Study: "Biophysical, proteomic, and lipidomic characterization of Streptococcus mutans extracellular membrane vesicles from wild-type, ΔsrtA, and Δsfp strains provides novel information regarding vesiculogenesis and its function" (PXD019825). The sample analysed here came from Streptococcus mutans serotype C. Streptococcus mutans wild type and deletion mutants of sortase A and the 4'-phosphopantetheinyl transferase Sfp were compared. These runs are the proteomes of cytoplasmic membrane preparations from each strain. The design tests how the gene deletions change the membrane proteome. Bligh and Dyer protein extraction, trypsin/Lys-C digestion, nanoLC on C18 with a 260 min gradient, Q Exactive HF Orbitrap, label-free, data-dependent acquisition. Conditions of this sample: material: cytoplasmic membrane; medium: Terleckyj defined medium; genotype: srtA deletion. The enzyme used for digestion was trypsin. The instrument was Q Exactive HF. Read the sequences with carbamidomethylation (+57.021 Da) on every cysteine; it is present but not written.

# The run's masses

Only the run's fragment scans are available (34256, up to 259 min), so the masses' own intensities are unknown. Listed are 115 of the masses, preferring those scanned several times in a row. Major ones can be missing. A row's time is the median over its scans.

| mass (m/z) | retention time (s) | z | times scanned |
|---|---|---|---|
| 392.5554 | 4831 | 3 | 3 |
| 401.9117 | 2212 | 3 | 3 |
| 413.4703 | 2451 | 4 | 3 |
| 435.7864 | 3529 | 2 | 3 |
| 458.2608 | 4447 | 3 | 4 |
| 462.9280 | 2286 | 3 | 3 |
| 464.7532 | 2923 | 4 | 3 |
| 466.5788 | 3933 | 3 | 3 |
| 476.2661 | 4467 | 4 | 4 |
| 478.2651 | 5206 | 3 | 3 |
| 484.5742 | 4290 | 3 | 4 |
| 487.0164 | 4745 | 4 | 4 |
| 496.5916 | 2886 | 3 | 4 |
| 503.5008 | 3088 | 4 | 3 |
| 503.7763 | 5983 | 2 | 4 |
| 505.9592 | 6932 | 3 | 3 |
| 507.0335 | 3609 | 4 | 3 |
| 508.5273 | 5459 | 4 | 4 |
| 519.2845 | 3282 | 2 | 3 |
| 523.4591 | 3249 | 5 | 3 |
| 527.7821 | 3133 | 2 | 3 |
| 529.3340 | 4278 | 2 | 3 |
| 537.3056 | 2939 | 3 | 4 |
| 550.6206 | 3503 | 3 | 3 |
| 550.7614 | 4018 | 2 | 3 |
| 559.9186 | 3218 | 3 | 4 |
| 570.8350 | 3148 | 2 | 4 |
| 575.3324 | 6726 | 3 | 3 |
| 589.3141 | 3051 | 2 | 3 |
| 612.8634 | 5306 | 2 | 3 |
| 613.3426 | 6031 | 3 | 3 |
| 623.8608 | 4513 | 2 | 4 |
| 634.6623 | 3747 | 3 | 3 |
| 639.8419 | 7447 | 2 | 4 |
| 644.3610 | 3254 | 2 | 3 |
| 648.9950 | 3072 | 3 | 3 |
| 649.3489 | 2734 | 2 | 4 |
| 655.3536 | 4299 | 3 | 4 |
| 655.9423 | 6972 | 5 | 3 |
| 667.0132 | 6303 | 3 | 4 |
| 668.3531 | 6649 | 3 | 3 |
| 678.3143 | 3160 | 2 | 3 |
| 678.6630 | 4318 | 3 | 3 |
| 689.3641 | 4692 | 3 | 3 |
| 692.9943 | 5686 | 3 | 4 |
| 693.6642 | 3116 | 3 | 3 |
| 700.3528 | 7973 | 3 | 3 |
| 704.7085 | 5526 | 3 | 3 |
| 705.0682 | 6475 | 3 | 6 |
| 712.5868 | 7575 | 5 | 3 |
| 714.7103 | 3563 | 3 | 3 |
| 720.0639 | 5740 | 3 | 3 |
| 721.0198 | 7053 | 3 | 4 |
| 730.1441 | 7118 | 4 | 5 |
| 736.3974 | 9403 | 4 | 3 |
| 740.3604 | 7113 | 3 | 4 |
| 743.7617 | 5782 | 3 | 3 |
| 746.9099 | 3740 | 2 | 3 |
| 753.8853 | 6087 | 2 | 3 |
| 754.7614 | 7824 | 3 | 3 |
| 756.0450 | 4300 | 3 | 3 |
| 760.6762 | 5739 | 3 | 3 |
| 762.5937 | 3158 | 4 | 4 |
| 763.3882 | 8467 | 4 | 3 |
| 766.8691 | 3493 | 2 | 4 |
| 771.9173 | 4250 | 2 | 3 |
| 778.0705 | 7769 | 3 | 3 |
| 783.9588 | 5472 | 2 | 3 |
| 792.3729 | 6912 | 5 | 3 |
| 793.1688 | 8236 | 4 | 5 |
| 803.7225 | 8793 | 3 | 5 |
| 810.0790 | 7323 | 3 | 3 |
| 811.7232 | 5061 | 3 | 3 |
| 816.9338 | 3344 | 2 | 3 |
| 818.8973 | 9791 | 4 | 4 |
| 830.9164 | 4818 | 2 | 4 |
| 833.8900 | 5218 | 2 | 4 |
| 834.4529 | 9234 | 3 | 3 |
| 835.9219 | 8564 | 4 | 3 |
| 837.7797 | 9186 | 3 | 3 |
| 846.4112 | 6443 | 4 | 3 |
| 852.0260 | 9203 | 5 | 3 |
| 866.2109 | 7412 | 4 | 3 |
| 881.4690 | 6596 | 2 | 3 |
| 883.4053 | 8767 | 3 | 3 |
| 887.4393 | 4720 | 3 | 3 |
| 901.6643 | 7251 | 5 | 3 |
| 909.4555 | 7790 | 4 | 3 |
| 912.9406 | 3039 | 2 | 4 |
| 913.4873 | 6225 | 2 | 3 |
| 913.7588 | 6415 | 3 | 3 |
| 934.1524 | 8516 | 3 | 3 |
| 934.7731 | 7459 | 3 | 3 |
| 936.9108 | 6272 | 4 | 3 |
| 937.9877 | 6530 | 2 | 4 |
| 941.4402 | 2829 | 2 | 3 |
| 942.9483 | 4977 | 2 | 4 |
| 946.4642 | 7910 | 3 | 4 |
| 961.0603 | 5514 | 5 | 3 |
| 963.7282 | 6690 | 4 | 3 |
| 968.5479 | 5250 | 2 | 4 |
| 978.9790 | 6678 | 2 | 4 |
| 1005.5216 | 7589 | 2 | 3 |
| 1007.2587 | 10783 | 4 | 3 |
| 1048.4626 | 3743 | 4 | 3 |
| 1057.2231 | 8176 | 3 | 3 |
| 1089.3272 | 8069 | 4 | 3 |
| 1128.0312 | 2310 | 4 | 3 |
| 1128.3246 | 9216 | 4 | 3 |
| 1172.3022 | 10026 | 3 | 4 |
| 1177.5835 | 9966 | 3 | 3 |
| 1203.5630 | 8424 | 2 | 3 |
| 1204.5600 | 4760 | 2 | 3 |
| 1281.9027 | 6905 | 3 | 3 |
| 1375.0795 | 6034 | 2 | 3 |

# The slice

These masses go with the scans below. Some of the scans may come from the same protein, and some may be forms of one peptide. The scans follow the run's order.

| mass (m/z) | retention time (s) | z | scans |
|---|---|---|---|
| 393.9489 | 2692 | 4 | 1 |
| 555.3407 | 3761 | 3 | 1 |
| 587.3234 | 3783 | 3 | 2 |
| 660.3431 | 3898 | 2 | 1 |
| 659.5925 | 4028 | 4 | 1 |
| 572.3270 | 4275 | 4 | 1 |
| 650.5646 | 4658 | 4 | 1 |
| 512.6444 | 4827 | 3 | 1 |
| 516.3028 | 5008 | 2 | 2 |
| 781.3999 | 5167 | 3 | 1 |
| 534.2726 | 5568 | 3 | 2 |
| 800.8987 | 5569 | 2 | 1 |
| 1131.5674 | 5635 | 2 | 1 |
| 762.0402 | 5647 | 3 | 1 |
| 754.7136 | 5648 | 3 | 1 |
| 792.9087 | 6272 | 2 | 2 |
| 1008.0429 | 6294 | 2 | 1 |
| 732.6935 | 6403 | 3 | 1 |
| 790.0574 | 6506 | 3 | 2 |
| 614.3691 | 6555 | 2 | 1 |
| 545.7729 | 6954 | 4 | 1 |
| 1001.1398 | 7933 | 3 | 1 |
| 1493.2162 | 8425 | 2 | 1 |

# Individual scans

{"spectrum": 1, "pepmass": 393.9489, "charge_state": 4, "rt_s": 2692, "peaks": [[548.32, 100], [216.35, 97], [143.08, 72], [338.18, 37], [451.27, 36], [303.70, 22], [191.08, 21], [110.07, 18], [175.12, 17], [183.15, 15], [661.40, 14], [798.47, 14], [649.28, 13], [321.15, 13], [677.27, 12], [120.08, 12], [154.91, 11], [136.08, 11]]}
Possible peptides:
1. SMQGSHFHLPIYR | 0.99
From: RNA methyltransferase (IGS65_000165, A0AAX1K2E2)
Ion assignments: 110.07 (immonium H), 120.08 (immonium F), 136.08 (immonium Y), 175.12 (y1), 191.08 (a2), 321.15 (y2-NH3), 338.18 (y2), 451.27 (y3), 548.32 (y4), 661.40 (y5), 798.47 (y6)

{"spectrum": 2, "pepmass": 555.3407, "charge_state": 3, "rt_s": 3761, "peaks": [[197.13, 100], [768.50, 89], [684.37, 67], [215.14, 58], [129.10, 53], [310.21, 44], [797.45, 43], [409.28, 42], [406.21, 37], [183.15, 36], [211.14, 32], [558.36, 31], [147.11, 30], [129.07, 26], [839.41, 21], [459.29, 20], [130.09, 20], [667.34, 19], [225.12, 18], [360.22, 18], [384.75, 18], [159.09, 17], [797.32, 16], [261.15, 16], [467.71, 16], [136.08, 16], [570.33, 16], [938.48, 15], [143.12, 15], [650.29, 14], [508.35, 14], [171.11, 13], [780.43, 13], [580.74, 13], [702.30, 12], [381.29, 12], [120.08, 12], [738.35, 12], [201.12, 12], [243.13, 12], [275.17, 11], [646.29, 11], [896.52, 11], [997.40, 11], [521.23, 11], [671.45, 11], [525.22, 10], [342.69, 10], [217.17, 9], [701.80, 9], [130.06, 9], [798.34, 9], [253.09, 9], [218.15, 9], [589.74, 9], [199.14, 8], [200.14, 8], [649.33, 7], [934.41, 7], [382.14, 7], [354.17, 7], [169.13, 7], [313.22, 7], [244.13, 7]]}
Possible peptides:
1. KALEQNLVPIVVVNK | 0.99
From: Large ribosomal subunit assembly factor BipA (typA, A0AAX1JZJ9)
Ion assignments: 129.10 (y1-H2O), 130.09 (y1-NH3), 147.11 (y1), 200.14 (b2), 244.13 (y2-NH3), 261.15 (y2), 310.21 (internal-LVP), 313.22 (b3), 342.69 (b6^2+), 360.22 (y3), 384.75 (y7^2+), 409.28 (internal-VPIV), 459.29 (y4), 508.35 (internal-PIVVV), 558.36 (y5), 570.33 (b5), 667.34 (b6-NH3), 671.45 (y6), 684.37 (b6), 768.50 (y7), 797.45 (b7), 896.52 (b8)

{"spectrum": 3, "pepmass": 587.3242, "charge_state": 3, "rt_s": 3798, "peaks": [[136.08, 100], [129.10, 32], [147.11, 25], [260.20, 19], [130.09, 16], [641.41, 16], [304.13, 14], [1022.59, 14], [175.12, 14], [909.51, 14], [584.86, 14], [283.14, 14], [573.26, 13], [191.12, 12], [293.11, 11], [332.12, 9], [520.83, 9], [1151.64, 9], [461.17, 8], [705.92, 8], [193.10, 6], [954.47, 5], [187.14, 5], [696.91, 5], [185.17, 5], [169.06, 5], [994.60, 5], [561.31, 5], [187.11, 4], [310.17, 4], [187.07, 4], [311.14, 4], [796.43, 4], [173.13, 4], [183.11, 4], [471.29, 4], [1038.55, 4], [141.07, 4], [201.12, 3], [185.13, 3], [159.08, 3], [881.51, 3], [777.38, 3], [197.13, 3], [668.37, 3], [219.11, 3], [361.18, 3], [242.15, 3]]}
Possible peptides:
1. EGYELQVSRPEVIIK | 0.99
From: Large ribosomal subunit assembly factor BipA (typA, A0AAX1JZJ9)
Ion assignments: 129.10 (y1-H2O), 130.09 (y1-NH3), 136.08 (immonium Y), 147.11 (y1), 159.08 (a2), 169.06 (b2-H2O), 187.07 (b2), 187.11 (internal-VS), 187.14 (y3^2+), 242.15 (internal-LQ), 260.20 (y2), 293.11 (internal-YE), 332.12 (b3-H2O), 461.17 (b4-H2O), 471.29 (y8^2+), 520.83 (y9^2+), 584.86 (y10^2+), 641.41 (y11^2+), 696.91 (y12-H2O^2+), 705.92 (y12^2+)

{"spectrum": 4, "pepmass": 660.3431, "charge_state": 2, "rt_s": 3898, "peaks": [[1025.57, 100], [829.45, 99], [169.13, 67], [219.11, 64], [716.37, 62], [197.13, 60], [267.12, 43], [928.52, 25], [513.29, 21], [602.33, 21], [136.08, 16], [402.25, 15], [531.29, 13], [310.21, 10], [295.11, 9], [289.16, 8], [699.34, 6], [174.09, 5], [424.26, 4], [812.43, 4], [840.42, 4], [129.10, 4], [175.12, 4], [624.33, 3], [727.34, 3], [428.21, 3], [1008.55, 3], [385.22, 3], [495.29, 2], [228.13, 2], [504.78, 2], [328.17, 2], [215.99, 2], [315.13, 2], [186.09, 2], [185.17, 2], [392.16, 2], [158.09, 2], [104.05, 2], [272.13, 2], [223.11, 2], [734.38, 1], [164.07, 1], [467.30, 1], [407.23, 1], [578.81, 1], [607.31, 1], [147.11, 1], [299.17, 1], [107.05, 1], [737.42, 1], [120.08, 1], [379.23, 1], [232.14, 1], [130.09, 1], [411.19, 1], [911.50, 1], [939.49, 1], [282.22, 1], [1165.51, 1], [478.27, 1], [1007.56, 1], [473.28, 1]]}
Possible peptides:
1. YMPVINAEIGGR | 0.99
From: Large ribosomal subunit assembly factor BipA (typA, A0AAX1JZJ9)
Ion assignments: 104.05 (immonium M), 136.08 (immonium Y), 158.09 (y1-NH3), 169.13 (internal-PV-CO), 175.12 (y1), 186.09 (internal-NA), 197.13 (internal-PV), 228.13 (internal-IN), 232.14 (y2), 267.12 (a2), 272.13 (y3-NH3), 289.16 (y3), 295.11 (b2), 299.17 (internal-INA), 310.21 (internal-PVI), 315.13 (internal-NAE), 328.17 (internal-MPV), 385.22 (y4-NH3), 392.16 (b3), 402.25 (y4), 424.26 (internal-PVIN), 428.21 (internal-INAE), 495.29 (internal-PVINA), 504.78 (y10-NH3^2+), 513.29 (y10^2+), 531.29 (y5), 578.81 (y11^2+), 602.33 (y6), 624.33 (internal-PVINAE), 699.34 (y7-NH3), 716.37 (y7), 812.43 (y8-NH3), 829.45 (y8), 911.50 (y9-NH3), 928.52 (y9), 1007.56 (y10-H2O), 1008.55 (y10-NH3), 1025.57 (y10)

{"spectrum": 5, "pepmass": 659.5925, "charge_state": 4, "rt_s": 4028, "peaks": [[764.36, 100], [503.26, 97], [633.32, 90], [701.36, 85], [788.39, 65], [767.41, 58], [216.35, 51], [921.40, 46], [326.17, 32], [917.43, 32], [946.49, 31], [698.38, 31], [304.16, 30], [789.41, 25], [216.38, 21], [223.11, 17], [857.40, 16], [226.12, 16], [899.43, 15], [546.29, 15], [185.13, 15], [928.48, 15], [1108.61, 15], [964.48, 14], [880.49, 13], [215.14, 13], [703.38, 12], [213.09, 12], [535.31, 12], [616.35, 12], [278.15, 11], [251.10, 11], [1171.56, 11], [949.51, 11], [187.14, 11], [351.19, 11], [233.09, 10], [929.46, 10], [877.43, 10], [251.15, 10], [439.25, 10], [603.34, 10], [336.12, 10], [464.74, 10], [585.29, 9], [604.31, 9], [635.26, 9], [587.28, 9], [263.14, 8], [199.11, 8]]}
Possible peptides:
1. HRGALVSIDTGKATTYSIMSIEER | 0.90
From: Large ribosomal subunit assembly factor BipA (typA, A0AAX1JZJ9)
Ion assignments: 304.16 (y2), 351.19 (b3), 535.31 (b5), 546.29 (y4), 633.32 (y5), 764.36 (y6), 877.43 (y7), 964.48 (y8)
Likely co-fragmented peptide: ADGNKVIFTLESPTPQMK [z=3] - 278.15 (y2), 503.26 (y4), 604.31 (y5), 698.38 (b7), 701.36 (y6), 788.39 (y7), 917.43 (y8), 946.49 (b9)

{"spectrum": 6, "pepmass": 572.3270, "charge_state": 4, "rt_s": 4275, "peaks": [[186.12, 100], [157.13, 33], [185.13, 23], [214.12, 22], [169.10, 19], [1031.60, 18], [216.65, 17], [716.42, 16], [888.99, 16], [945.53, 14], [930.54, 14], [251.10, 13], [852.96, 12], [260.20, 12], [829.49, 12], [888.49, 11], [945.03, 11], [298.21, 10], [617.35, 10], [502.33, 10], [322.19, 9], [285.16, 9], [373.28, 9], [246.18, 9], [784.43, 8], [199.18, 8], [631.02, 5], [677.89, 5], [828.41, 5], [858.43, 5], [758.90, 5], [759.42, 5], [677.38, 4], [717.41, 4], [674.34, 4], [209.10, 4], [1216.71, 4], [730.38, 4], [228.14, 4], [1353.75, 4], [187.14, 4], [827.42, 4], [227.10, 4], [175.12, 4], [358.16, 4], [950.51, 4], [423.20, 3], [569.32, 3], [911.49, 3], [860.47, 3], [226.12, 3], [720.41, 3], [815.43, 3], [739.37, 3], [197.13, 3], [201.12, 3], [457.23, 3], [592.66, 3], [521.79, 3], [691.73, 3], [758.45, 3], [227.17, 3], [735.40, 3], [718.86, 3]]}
Possible peptides:
1. NVAIIAHVDHGKTTLVDELLK | 0.99
From: Large ribosomal subunit assembly factor BipA (typA, A0AAX1JZJ9)
Ion assignments: 157.13 (internal-AI-CO), 185.13 (internal-AI), 186.12 (a2), 187.14 (y3^2+), 199.18 (internal-II-CO), 209.10 (internal-AH), 214.12 (b2), 227.17 (internal-II), 260.20 (y2), 285.16 (b3), 298.21 (internal-AII), 322.19 (internal-IAH), 358.16 (internal-DEL), 373.28 (y3), 423.20 (internal-AHVD), 457.23 (internal-LVDE), 502.33 (y4), 592.66 (y16^3+), 617.35 (y5), 677.38 (y12^2+), 677.89 (y12^2+ 13C), 691.73 (y19^3+), 716.42 (y6), 784.43 (y14^2+), 829.49 (y7), 852.96 (y15^2+), 888.49 (y16^2+), 888.99 (y16^2+ 13C), 930.54 (y8), 945.03 (y17^2+), 945.53 (y17^2+ 13C), 1031.60 (y9), 1216.71 (y11), 1353.75 (y12)

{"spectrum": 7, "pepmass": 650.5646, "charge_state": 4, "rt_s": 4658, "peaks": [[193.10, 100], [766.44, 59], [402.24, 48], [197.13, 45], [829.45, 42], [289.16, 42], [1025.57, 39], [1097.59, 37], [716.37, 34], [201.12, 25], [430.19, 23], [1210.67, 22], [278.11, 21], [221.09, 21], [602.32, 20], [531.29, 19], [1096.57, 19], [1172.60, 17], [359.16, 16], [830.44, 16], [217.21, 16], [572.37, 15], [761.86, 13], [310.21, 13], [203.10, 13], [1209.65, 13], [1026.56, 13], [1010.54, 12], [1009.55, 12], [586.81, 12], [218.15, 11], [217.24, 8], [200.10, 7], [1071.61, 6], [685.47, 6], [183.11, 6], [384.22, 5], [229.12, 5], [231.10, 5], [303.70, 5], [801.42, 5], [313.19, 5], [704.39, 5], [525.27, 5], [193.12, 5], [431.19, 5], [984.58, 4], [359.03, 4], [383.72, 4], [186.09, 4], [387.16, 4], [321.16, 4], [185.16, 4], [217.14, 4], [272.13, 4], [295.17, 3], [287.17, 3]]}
Relative to scan 4, this peptide measures about 1279.56 Da heavier. Recurring here: scan 4's y3, y4, y5, y6, y7, y8 and y10.
Possible peptides:
1. GYGIMNHTFDKYM(+15.99)PVINAEIGGR | 0.75
2. GYGIM(+15.99)NHTFDKYMPVINAEIGGR | 0.15
The peaks do not settle the modification site.
From: Large ribosomal subunit assembly factor BipA (typA, A0AAX1JZJ9)
Ion assignments under the best match: 186.09 (internal-NA), 193.10 (a2), 193.12 (y4-NH3^2+), 197.13 (internal-PV), 221.09 (b2), 272.13 (y3-NH3), 278.11 (b3), 289.16 (y3), 310.21 (internal-PVI), 402.24 (y4), 531.29 (y5), 586.81 (y11^2+), 602.32 (y6), 716.37 (y7), 829.45 (y8), 1025.57 (y10), 1172.60 (y11)

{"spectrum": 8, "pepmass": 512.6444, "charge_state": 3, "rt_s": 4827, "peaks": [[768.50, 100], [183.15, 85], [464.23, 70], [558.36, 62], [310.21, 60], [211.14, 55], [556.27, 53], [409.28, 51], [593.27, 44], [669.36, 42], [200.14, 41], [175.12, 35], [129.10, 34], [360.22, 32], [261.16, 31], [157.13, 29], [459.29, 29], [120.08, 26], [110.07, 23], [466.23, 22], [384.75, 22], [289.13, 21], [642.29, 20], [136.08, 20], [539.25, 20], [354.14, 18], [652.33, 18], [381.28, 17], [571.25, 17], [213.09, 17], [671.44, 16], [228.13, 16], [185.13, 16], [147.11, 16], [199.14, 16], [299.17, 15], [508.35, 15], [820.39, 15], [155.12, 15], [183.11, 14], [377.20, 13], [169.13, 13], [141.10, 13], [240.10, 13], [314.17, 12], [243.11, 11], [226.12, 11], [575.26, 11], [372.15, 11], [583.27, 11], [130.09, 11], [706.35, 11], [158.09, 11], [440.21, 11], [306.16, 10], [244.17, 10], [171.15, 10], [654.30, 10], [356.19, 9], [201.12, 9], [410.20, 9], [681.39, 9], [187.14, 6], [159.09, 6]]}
Compared with scan 2, this peptide measures about 128.09 Da lighter. The peaks in common include scan 2's y1, y2, y3, y4, y5, y6, y7 and y7^2+. Moved by the same mass: that scan's b3 to 185.13 (b2 here), b6 to 556.27 (b5 here), b7 to 669.36 (b6 here).
Possible peptides:
1. ALEQNLVPIVVVNK | 0.99
From: Large ribosomal subunit assembly factor BipA (typA, A0AAX1JZJ9)
Ion assignments: 129.10 (y1-H2O), 130.09 (y1-NH3), 147.11 (y1), 157.13 (a2), 185.13 (b2), 261.16 (y2), 310.21 (internal-LVP), 314.17 (b3), 354.14 (internal-EQN-H2O), 356.19 (internal-QNL), 360.22 (y3), 372.15 (internal-EQN), 384.75 (y7^2+), 409.28 (internal-VPIV), 459.29 (y4), 508.35 (internal-PIVVV), 539.25 (b5-NH3), 556.27 (b5), 558.36 (y5), 652.33 (b6-NH3), 669.36 (b6), 671.44 (y6), 768.50 (y7)
Likely co-fragmented peptide: MPDLNAANLESAMR [z=3] - 175.12 (y1), 306.16 (y2), 377.20 (y3), 464.23 (y4), 571.25 (b5), 593.27 (y5), 642.29 (b6), 706.35 (y6), 820.39 (y7)

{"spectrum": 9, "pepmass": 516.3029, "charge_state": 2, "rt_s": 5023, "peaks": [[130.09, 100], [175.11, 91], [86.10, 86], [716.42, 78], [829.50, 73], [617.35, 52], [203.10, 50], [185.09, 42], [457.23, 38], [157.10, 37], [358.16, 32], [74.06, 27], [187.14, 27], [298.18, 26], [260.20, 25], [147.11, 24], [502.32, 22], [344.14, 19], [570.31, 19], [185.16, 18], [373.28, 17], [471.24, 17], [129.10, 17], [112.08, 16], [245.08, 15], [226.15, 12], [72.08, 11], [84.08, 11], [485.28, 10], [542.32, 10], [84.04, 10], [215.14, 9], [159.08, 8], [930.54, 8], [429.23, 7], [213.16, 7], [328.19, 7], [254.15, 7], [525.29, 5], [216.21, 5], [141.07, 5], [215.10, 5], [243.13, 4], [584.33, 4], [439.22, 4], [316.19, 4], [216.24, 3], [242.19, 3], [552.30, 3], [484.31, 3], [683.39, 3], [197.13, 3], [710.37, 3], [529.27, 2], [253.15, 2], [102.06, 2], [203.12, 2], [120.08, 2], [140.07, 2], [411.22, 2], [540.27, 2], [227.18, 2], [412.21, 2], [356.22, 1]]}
Relative to scan 6, this peptide measures about 1254.69 Da lighter. Recurring here: scan 6's y2, y3, y4, y5, y6, y7 and y8.
Possible peptides:
1. TTLVDELLK | 0.99
From: Large ribosomal subunit assembly factor BipA (typA, A0AAX1JZJ9)
Ion assignments: 72.08 (immonium V), 74.06 (a1), 84.04 (immonium E-H2O), 84.08 (immonium K-NH3), 86.10 (immonium L/I), 102.06 (immonium E), 129.10 (y1-H2O), 130.09 (y1-NH3), 147.11 (y1), 175.11 (a2), 185.09 (b2-H2O), 185.16 (internal-LV-CO), 187.14 (internal-TL-CO), 197.13 (internal-TL-H2O), 203.10 (b2), 213.16 (internal-LV), 215.10 (internal-VD), 215.14 (internal-TL), 227.18 (internal-LL), 242.19 (y2-H2O), 243.13 (internal-EL), 245.08 (internal-DE), 260.20 (y2), 298.18 (b3-H2O), 316.19 (b3), 328.19 (internal-LVD), 344.14 (internal-VDE), 356.22 (internal-ELL), 358.16 (internal-DEL), 373.28 (y3), 429.23 (internal-TLVD), 457.23 (internal-LVDE), 471.24 (internal-DELL), 484.31 (y4-H2O), 502.32 (y4), 617.35 (y5), 716.42 (y6), 829.50 (y7), 930.54 (y8)

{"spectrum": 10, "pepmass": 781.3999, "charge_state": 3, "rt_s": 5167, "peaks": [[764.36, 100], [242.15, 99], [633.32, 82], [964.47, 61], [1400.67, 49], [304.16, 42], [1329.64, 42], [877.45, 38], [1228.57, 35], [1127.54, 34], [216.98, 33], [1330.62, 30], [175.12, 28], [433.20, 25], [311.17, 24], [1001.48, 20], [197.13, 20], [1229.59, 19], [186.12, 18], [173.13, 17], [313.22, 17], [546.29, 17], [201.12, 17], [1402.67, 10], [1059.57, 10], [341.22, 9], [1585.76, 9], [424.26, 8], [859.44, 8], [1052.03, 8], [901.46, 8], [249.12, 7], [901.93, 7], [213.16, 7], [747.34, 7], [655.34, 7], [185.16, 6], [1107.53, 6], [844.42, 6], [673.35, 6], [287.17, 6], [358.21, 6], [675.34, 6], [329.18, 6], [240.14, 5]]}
Against scan 5, the neutral mass is about 293.16 Da lighter. The peaks in common include that scan's y2, y4, y5, y6, y7 and y8. Shifted by that mass: scan 5's b5 to 242.15 (b3 here).
Possible peptides:
1. GALVSIDTGKATTYSIMSIEER | 0.99
From: Large ribosomal subunit assembly factor BipA (typA, A0AAX1JZJ9)
Ion assignments: 173.13 (internal-SI-CO), 175.12 (y1), 185.16 (internal-LV-CO), 186.12 (internal-GK), 201.12 (internal-SI), 213.16 (internal-LV), 242.15 (b3), 287.17 (internal-TGK), 304.16 (y2), 313.22 (a4), 341.22 (b4), 358.21 (internal-TGKA), 433.20 (y3), 546.29 (y4), 633.32 (y5), 747.34 (y6-NH3), 764.36 (y6), 859.44 (y7-H2O), 877.45 (y7), 964.47 (y8), 1001.48 (y18^2+), 1127.54 (y9), 1228.57 (y10), 1329.64 (y11), 1400.67 (y12), 1585.76 (y14)

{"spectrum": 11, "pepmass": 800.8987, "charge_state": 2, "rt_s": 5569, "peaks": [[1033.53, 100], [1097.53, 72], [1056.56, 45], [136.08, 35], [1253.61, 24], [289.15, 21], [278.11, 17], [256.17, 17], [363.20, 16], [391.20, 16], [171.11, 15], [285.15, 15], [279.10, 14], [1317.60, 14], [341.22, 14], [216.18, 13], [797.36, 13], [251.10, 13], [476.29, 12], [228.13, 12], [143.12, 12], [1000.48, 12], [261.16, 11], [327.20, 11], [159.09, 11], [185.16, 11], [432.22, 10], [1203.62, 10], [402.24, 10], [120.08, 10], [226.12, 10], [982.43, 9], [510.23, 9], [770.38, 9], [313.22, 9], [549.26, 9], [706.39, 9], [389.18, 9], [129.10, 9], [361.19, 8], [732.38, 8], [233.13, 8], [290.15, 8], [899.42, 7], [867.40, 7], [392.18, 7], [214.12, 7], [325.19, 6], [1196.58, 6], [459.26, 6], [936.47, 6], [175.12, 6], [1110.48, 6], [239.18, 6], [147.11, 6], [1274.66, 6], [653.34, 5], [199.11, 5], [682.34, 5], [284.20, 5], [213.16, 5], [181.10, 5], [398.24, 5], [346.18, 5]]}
Possible peptides:
1. GLIGYPTEFLSM(+15.99)TR | 0.90
From: Large ribosomal subunit assembly factor BipA (typA, A0AAX1JZJ9)
Ion assignments: 120.08 (immonium F), 136.08 (immonium Y), 143.12 (a2), 171.11 (b2), 175.12 (y1), 284.20 (b3), 313.22 (a4), 341.22 (b4), 510.23 (y4), 549.26 (y9^2+), 706.39 (y6-CH4SO), 770.38 (y6), 899.42 (y7), 936.47 (y8-CH4SO), 1000.48 (y8), 1033.53 (y9-CH4SO), 1097.53 (y9), 1253.61 (y11-CH4SO), 1317.60 (y11)
Likely co-fragmented peptide: AAIAAFPGAVLEDDIK [z=2] - 147.11 (y1), 256.17 (b3), 327.20 (b4), 398.24 (b5), 732.38 (y6), 1056.56 (y10), 1203.62 (y11), 1274.66 (y12)

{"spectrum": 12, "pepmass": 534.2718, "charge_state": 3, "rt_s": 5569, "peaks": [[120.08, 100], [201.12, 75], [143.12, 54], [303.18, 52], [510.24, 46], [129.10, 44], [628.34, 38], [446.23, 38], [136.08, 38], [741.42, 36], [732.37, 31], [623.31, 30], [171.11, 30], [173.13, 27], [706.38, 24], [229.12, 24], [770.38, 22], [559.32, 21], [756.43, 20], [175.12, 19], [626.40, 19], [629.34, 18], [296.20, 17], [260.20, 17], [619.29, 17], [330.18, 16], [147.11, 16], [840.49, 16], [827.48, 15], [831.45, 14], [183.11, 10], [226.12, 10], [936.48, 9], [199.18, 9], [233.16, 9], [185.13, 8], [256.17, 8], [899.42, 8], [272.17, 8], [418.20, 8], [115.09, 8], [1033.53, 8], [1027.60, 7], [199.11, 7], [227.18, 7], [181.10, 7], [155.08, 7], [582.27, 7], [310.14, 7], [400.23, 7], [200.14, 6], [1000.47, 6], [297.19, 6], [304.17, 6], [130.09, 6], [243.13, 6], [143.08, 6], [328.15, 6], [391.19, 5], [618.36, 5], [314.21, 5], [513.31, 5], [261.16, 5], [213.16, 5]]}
The same neutral mass as scan 11, in a different charge state and at about the same time. Recurring here: that scan's b2, y1, y4, y6, y7 and y8.
Possible peptides:
1. GLIGYPTEFLSM(+15.99)TR | 0.99
From: Large ribosomal subunit assembly factor BipA (typA, A0AAX1JZJ9)
Ion assignments: 120.08 (immonium F), 136.08 (immonium Y), 143.12 (a2), 171.11 (b2), 175.12 (y1), 310.14 (internal-PTE-H2O), 328.15 (internal-PTE), 446.23 (y4-CH4SO), 510.24 (y4), 559.32 (y5-CH4SO), 623.31 (y5), 706.38 (y6-CH4SO), 770.38 (y6), 899.42 (y7), 1000.47 (y8), 1033.53 (y9-CH4SO)

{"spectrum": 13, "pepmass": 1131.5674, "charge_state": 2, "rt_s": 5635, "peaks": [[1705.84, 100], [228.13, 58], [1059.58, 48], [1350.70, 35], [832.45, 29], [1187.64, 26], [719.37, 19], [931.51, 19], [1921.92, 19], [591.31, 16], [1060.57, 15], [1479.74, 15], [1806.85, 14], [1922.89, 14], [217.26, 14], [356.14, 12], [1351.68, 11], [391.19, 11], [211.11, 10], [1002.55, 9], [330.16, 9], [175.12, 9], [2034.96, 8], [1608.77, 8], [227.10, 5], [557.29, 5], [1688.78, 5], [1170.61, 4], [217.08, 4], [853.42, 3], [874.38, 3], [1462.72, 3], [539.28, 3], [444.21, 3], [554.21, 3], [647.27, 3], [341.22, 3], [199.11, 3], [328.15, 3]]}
Possible peptides:
1. VQIDTPEEYQGAVIQSLSER | 0.99
From: Large ribosomal subunit assembly factor BipA (typA, A0AAX1JZJ9)
Ion assignments: 175.12 (y1), 199.11 (internal-TP), 211.11 (b2-NH3), 217.08 (internal-DT), 227.10 (internal-PE), 228.13 (b2), 328.15 (internal-TPE), 330.16 (internal-IDT), 341.22 (b3), 356.14 (internal-PEE), 391.19 (y3), 539.28 (b5-H2O), 557.29 (b5), 591.31 (y5), 647.27 (internal-PEEYQ), 719.37 (y6), 832.45 (y7), 853.42 (y15^2+), 931.51 (y8), 1002.55 (y9), 1059.58 (y10), 1170.61 (y11-NH3), 1187.64 (y11), 1350.70 (y12), 1462.72 (y13-NH3), 1479.74 (y13), 1608.77 (y14), 1705.84 (y15), 1921.92 (y17)

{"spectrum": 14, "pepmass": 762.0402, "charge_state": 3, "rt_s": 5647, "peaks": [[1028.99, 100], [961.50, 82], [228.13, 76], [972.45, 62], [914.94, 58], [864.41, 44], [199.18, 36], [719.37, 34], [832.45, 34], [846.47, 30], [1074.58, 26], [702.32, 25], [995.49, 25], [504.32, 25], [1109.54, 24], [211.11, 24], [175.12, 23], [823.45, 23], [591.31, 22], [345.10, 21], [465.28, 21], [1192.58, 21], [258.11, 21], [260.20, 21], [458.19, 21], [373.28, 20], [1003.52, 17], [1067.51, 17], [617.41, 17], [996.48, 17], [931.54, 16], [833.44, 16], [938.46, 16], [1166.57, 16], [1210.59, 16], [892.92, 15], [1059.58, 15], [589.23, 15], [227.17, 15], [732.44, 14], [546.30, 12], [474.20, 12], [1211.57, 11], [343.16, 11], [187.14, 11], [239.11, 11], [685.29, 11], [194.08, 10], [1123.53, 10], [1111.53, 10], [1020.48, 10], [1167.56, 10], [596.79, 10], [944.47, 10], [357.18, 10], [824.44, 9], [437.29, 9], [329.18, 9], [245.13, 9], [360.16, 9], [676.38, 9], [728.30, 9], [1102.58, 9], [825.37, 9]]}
Against scan 13, the neutral mass is about 21.98 Da heavier. Shared peaks include that scan's b2, y1, y5, y6, y7 and y10. Shifted by that mass, divided by the ion's charge: scan 13's y15^2+ to 864.41.
Possible peptides:
1. VQIDTPEEYQGAVIQSLSER with a sodium ion in place of a proton (+21.982 Da); the site is not settled | 0.90
From: Large ribosomal subunit assembly factor BipA (typA, A0AAX1JZJ9)
Ion assignments: 175.12 (y1), 211.11 (b2-NH3), 228.13 (b2), 329.18 (internal-IQS), 357.18 (internal-QID), 591.31 (y5), 719.37 (y6), 832.45 (y7), 864.41 (y15^2+), 914.94 (y16^2+), 972.45 (y17^2+), 1020.48 (y18-NH3^2+), 1028.99 (y18^2+), 1059.58 (y10)

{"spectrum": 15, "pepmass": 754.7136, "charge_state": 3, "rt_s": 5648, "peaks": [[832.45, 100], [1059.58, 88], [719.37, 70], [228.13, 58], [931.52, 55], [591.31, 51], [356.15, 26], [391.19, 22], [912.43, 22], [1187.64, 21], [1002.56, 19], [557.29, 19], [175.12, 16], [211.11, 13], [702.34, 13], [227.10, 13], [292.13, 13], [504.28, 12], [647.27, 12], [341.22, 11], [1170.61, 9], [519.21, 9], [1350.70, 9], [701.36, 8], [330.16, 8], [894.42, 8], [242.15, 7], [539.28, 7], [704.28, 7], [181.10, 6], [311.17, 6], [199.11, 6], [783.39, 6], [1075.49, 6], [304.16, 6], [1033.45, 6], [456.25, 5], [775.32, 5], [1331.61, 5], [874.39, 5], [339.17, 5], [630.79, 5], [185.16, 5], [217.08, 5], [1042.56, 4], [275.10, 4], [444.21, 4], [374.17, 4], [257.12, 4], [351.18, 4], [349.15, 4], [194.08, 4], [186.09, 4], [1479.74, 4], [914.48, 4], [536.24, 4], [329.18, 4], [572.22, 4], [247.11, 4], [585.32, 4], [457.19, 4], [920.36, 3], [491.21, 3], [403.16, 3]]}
Same neutral mass as scan 13, in a different charge state and at about the same time. Recurring here: scan 13's y6, y7, y8, y9, y10, y11, y12 and y13.
Possible peptides:
1. VQIDTPEEYQGAVIQSLSER | 0.99
From: Large ribosomal subunit assembly factor BipA (typA, A0AAX1JZJ9)
Ion assignments: 175.12 (y1), 181.10 (internal-TP-H2O), 186.09 (internal-QG), 199.11 (internal-TP), 211.11 (b2-NH3), 217.08 (internal-DT), 227.10 (internal-PE), 228.13 (b2), 242.15 (internal-QI), 257.12 (internal-QGA), 292.13 (internal-YQ), 304.16 (y2), 311.17 (internal-IQS-H2O), 329.18 (internal-IQS), 330.16 (internal-IDT), 341.22 (b3), 349.15 (internal-YQG), 351.18 (y6-H2O^2+), 356.15 (internal-PEE), 374.17 (y3-NH3), 391.19 (y3), 456.25 (b4), 504.28 (y4), 519.21 (internal-PEEY), 539.28 (b5-H2O), 557.29 (b5), 585.32 (y11-H2O^2+), 591.31 (y5), 647.27 (internal-PEEYQ), 701.36 (y6-H2O), 702.34 (y6-NH3), 704.28 (internal-PEEYQG), 719.37 (y6), 783.39 (b7), 832.45 (y7), 894.42 (b8-H2O), 912.43 (b8), 931.52 (y8), 1002.56 (y9), 1059.58 (y10), 1075.49 (b9), 1170.61 (y11-NH3), 1187.64 (y11), 1331.61 (b12), 1350.70 (y12), 1479.74 (y13)

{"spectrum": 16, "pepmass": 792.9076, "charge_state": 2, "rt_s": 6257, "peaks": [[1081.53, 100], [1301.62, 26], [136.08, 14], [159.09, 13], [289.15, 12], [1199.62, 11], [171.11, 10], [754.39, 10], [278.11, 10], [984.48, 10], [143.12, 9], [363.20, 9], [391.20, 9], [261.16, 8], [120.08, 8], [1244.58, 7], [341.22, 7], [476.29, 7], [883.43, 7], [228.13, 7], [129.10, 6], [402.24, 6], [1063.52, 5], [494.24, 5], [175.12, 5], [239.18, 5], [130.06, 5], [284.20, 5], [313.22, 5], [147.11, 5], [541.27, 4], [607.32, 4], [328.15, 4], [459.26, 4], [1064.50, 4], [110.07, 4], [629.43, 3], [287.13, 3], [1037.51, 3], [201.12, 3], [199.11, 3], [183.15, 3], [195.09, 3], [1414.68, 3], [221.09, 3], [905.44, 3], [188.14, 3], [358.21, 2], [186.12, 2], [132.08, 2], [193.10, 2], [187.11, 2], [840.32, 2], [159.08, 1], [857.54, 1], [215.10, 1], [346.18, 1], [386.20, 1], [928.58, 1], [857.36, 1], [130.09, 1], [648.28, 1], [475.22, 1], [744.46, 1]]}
Against scan 11, the neutral mass is about 15.98 Da lighter. The peaks in common include that scan's b2, b3, b4 and y1. Moved by the same mass, divided by the ion's charge: that scan's y6 to 754.39, y7 to 883.43, y8 to 984.48, y9 to 1081.53, y9^2+ to 541.27.
Possible peptides:
1. GLIGYPTEFLSMTR | 0.99
From: Large ribosomal subunit assembly factor BipA (typA, A0AAX1JZJ9)
Ion assignments: 120.08 (immonium F), 136.08 (immonium Y), 143.12 (a2), 171.11 (b2), 175.12 (y1), 193.10 (internal-GY-CO), 199.11 (internal-PT), 201.12 (internal-LS), 221.09 (internal-GY), 261.16 (internal-FL), 284.20 (b3), 313.22 (a4), 328.15 (internal-PTE), 341.22 (b4), 475.22 (internal-PTEF), 494.24 (y4), 541.27 (y9^2+), 607.32 (y5), 754.39 (y6), 883.43 (y7), 984.48 (y8), 1063.52 (y9-H2O), 1064.50 (y9-NH3), 1081.53 (y9), 1244.58 (y10), 1301.62 (y11)

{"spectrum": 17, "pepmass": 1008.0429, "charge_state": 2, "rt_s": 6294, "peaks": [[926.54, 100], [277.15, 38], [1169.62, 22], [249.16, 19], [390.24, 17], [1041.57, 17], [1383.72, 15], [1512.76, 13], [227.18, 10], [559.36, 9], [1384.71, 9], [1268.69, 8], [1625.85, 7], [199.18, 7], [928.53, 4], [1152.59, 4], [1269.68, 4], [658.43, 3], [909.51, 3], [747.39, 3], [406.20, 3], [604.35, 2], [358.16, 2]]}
Possible peptides:
1. YLLLEDVQDPGNVGTIIR | 0.99
From: RNA methyltransferase (IGS65_000165, A0AAX1K2E2)
Ion assignments: 199.18 (internal-LL-CO), 227.18 (internal-LL), 249.16 (a2), 277.15 (b2), 358.16 (internal-LED), 390.24 (b3), 559.36 (y5), 658.43 (y6), 747.39 (b6), 909.51 (y9-NH3), 926.54 (y9), 1041.57 (y10), 1152.59 (y11-NH3), 1169.62 (y11), 1268.69 (y12), 1383.72 (y13), 1512.76 (y14), 1625.85 (y15)

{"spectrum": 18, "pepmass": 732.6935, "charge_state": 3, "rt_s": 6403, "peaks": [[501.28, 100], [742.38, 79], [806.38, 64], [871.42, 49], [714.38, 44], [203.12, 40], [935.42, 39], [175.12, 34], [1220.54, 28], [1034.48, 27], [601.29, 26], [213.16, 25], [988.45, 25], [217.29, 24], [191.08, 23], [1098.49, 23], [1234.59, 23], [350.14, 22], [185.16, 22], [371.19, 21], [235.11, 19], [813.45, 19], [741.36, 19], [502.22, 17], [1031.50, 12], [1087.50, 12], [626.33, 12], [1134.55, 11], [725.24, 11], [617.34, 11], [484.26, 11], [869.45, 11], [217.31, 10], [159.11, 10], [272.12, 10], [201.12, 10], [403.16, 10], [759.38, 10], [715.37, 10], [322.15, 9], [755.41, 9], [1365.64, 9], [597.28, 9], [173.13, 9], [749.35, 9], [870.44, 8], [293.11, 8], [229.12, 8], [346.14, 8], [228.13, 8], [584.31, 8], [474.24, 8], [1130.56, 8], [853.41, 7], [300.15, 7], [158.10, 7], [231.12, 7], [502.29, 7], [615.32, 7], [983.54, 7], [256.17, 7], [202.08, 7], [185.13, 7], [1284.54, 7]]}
Possible peptides:
1. MVDGVVLVVDAYEGTM(+15.99)PQTR | 0.99
From: Large ribosomal subunit assembly factor BipA (typA, A0AAX1JZJ9)
Ion assignments: 175.12 (y1), 203.12 (a2), 231.12 (b2), 256.17 (internal-GVV), 272.12 (internal-VDG), 346.14 (b3), 371.19 (internal-VDGV), 403.16 (b4), 501.28 (y4), 584.31 (y5-CH4SO), 601.29 (b6), 714.38 (b7), 742.38 (y7-CH4SO), 749.35 (y6), 806.38 (y7), 813.45 (b8), 871.42 (y8-CH4SO), 935.42 (y8), 1034.48 (y9-CH4SO), 1220.54 (y11-CH4SO), 1284.54 (y11)

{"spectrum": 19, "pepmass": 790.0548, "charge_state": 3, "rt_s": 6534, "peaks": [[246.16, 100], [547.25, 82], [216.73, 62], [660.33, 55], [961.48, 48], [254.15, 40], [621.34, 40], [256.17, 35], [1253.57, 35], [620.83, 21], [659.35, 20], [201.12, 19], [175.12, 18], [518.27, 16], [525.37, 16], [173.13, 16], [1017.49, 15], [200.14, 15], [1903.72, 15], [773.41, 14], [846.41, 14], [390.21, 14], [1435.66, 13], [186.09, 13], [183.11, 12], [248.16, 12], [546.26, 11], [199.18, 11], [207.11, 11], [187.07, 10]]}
Possible peptides:
1. GTIFVNPGTEVYEGMIIGEN(+0.98)AR | 0.90
From: Large ribosomal subunit assembly factor BipA (typA, A0AAX1JZJ9)
Ion assignments: 175.12 (y1), 187.07 (internal-EG), 246.16 (y2), 254.15 (b3-H2O), 547.25 (y5), 660.33 (y6), 773.41 (y7), 961.48 (y9), 1253.57 (y11)

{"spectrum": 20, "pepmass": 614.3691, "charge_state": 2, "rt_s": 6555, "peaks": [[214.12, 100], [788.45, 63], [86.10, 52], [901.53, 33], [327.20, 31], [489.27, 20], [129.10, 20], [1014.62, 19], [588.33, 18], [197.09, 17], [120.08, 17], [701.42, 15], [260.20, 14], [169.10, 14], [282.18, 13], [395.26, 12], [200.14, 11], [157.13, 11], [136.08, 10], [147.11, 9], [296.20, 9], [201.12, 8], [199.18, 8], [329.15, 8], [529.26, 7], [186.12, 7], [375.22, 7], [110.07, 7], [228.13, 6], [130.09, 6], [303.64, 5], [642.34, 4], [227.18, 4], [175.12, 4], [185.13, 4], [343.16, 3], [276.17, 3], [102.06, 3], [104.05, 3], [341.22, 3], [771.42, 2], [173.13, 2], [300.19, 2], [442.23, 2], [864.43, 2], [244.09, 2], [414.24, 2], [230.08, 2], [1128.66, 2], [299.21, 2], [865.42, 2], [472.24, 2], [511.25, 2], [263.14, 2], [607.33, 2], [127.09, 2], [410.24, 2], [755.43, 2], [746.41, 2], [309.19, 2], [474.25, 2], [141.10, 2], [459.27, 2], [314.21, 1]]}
Possible peptides:
1. VNLLSLVNDLK | 0.99
From: RNA methyltransferase (IGS65_000165, A0AAX1K2E2)
Ion assignments: 86.10 (immonium L/I), 129.10 (y1-H2O), 130.09 (y1-NH3), 147.11 (y1), 173.13 (internal-LS-CO), 186.12 (a2), 197.09 (b2-NH3), 199.18 (internal-LL-CO), 200.14 (internal-NL-CO), 201.12 (internal-LS), 214.12 (b2), 227.18 (internal-LL), 228.13 (internal-NL), 230.08 (internal-ND), 260.20 (y2), 282.18 (internal-SLV-H2O), 296.20 (internal-LLS-H2O), 299.21 (a3), 300.19 (internal-SLV), 309.19 (b3-H2O), 314.21 (internal-LLS), 327.20 (b3), 329.15 (internal-VND), 341.22 (internal-NLL), 343.16 (internal-NDL), 375.22 (y3), 414.24 (internal-SLVN), 442.23 (internal-LVND), 472.24 (y4-NH3), 489.27 (y4), 588.33 (y5), 701.42 (y6), 771.42 (y7-NH3), 788.45 (y7), 901.53 (y8), 1014.62 (y9), 1128.66 (y10)

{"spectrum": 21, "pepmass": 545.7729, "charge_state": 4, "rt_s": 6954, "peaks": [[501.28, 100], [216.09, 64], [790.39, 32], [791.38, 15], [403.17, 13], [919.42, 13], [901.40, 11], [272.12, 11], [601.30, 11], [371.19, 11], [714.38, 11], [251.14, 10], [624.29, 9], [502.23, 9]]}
Compared with scan 18, this peptide measures about 16.00 Da lighter. The peaks in common include that scan's b4, b6, b7 and y4. Moved by the same mass: that scan's y7 to 790.39, y8 to 919.42.
Possible peptides:
1. MVDGVVLVVDAYEGTMPQTR | 0.90
From: Large ribosomal subunit assembly factor BipA (typA, A0AAX1JZJ9)
Ion assignments: 251.14 (y4^2+), 272.12 (internal-VDG), 371.19 (internal-VDGV), 403.17 (b4), 501.28 (y4), 502.23 (b5), 601.30 (b6), 714.38 (b7), 790.39 (y7), 901.40 (y8-H2O), 919.42 (y8)

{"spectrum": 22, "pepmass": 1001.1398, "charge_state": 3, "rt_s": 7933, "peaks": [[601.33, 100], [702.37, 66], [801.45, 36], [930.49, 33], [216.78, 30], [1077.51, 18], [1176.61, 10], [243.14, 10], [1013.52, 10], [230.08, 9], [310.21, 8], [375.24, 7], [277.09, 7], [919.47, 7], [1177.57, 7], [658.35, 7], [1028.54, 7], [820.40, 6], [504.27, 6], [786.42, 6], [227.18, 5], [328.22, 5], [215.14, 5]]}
Possible peptides:
1. ILTLEESLEFLNDDEYM(+15.99)EVTPESIR | 0.90
From: Large ribosomal subunit assembly factor BipA (typA, A0AAX1JZJ9)
Ion assignments: 215.14 (internal-LT), 227.18 (b2), 243.14 (internal-LE), 277.09 (internal-M(+15.99)E), 310.21 (b3-H2O), 328.22 (b3), 375.24 (y3), 504.27 (y4), 601.33 (y5), 702.37 (y6), 786.42 (b7), 801.45 (y7), 930.49 (y8), 1013.52 (y9-CH4SO), 1028.54 (b9), 1077.51 (y9)

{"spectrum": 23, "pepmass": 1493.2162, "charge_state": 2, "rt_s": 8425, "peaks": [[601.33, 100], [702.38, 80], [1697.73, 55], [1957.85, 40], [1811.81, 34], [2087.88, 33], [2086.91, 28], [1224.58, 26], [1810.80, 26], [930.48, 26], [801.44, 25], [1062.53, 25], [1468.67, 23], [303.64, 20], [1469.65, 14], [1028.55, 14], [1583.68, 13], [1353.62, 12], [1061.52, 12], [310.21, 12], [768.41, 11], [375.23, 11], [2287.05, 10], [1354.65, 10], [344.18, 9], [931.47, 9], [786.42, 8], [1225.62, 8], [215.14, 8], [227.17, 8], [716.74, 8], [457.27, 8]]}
Relative to scan 22, the neutral mass is about 15.98 Da lighter. The peaks in common include that scan's b2, b7, b9, y3, y5, y6, y7 and y8. Shifted by that mass: scan 22's y9 to 1061.52.
Possible peptides:
1. ILTLEESLEFLNDDEYMEVTPESIR | 0.99
From: Large ribosomal subunit assembly factor BipA (typA, A0AAX1JZJ9)
Ion assignments: 215.14 (internal-LT), 227.17 (b2), 310.21 (b3-H2O), 344.18 (internal-TLE), 375.23 (y3), 601.33 (y5), 702.38 (y6), 768.41 (b7-H2O), 786.42 (b7), 801.44 (y7), 930.48 (y8), 1028.55 (b9), 1061.52 (y9), 1224.58 (y10), 1353.62 (y11), 1468.67 (y12), 1583.68 (y13), 1697.73 (y14), 1810.80 (y15), 1811.81 (y15 13C), 1957.85 (y16), 2086.91 (y17), 2287.05 (y19)

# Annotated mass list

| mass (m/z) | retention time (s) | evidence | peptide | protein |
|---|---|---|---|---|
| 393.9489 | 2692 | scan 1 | SMQGSHFHLPIYR | RNA methyltransferase (A0AAX1K2E2) |
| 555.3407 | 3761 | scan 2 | KALEQNLVPIVVVNK | typA |
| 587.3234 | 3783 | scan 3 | EGYELQVSRPEVIIK | typA |
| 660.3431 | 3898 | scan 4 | YMPVINAEIGGR | typA |
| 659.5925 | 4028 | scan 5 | HRGALVSIDTGKATTYSIMSIEER | typA |
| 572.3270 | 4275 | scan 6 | NVAIIAHVDHGKTTLVDELLK | typA |
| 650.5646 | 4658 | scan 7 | GYGIMNHTFDKYM(+15.99)PVINAEIGGR (site uncertain) | typA |
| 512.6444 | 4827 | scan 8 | ALEQNLVPIVVVNK | typA |
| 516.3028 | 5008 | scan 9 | TTLVDELLK | typA |
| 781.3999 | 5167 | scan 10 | GALVSIDTGKATTYSIMSIEER | typA |
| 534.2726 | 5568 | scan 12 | GLIGYPTEFLSM(+15.99)TR | typA |
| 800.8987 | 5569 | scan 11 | GLIGYPTEFLSM(+15.99)TR | typA |
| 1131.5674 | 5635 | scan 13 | VQIDTPEEYQGAVIQSLSER | typA |
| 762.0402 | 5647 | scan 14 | VQIDTPEEYQGAVIQSLSER plus a sodium ion in place of a proton (+21.982 Da), site not determined | typA |
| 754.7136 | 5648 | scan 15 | VQIDTPEEYQGAVIQSLSER | typA |
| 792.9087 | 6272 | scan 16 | GLIGYPTEFLSMTR | typA |
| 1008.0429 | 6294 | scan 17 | YLLLEDVQDPGNVGTIIR | RNA methyltransferase (A0AAX1K2E2) |
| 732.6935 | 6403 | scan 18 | MVDGVVLVVDAYEGTM(+15.99)PQTR | typA |
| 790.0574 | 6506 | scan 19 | GTIFVNPGTEVYEGMIIGEN(+0.98)AR | typA |
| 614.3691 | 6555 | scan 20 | VNLLSLVNDLK | RNA methyltransferase (A0AAX1K2E2) |
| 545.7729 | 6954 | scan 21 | MVDGVVLVVDAYEGTMPQTR | typA |
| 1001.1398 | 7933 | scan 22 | ILTLEESLEFLNDDEYM(+15.99)EVTPESIR | typA |
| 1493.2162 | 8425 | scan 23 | ILTLEESLEFLNDDEYMEVTPESIR | typA |

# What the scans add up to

- Scans 1, 17 and 20: 3 peptides of RNA methyltransferase (IGS65_000165, A0AAX1K2E2). These scans cover residues 104-121 and 148-171 of its 246 residues.
- Scans 2, 3, 4, 5, 6, 7, 8, 9, 10, 11, 12, 13, 14, 15, 16, 18, 19, 21, 22 and 23: 14 peptides of Large ribosomal subunit assembly factor BipA (typA, A0AAX1JZJ9). These scans cover residues 10-30, 94-113, 118-132, 381-395, 408-427, 452-534 and 567-591 of its 614 residues.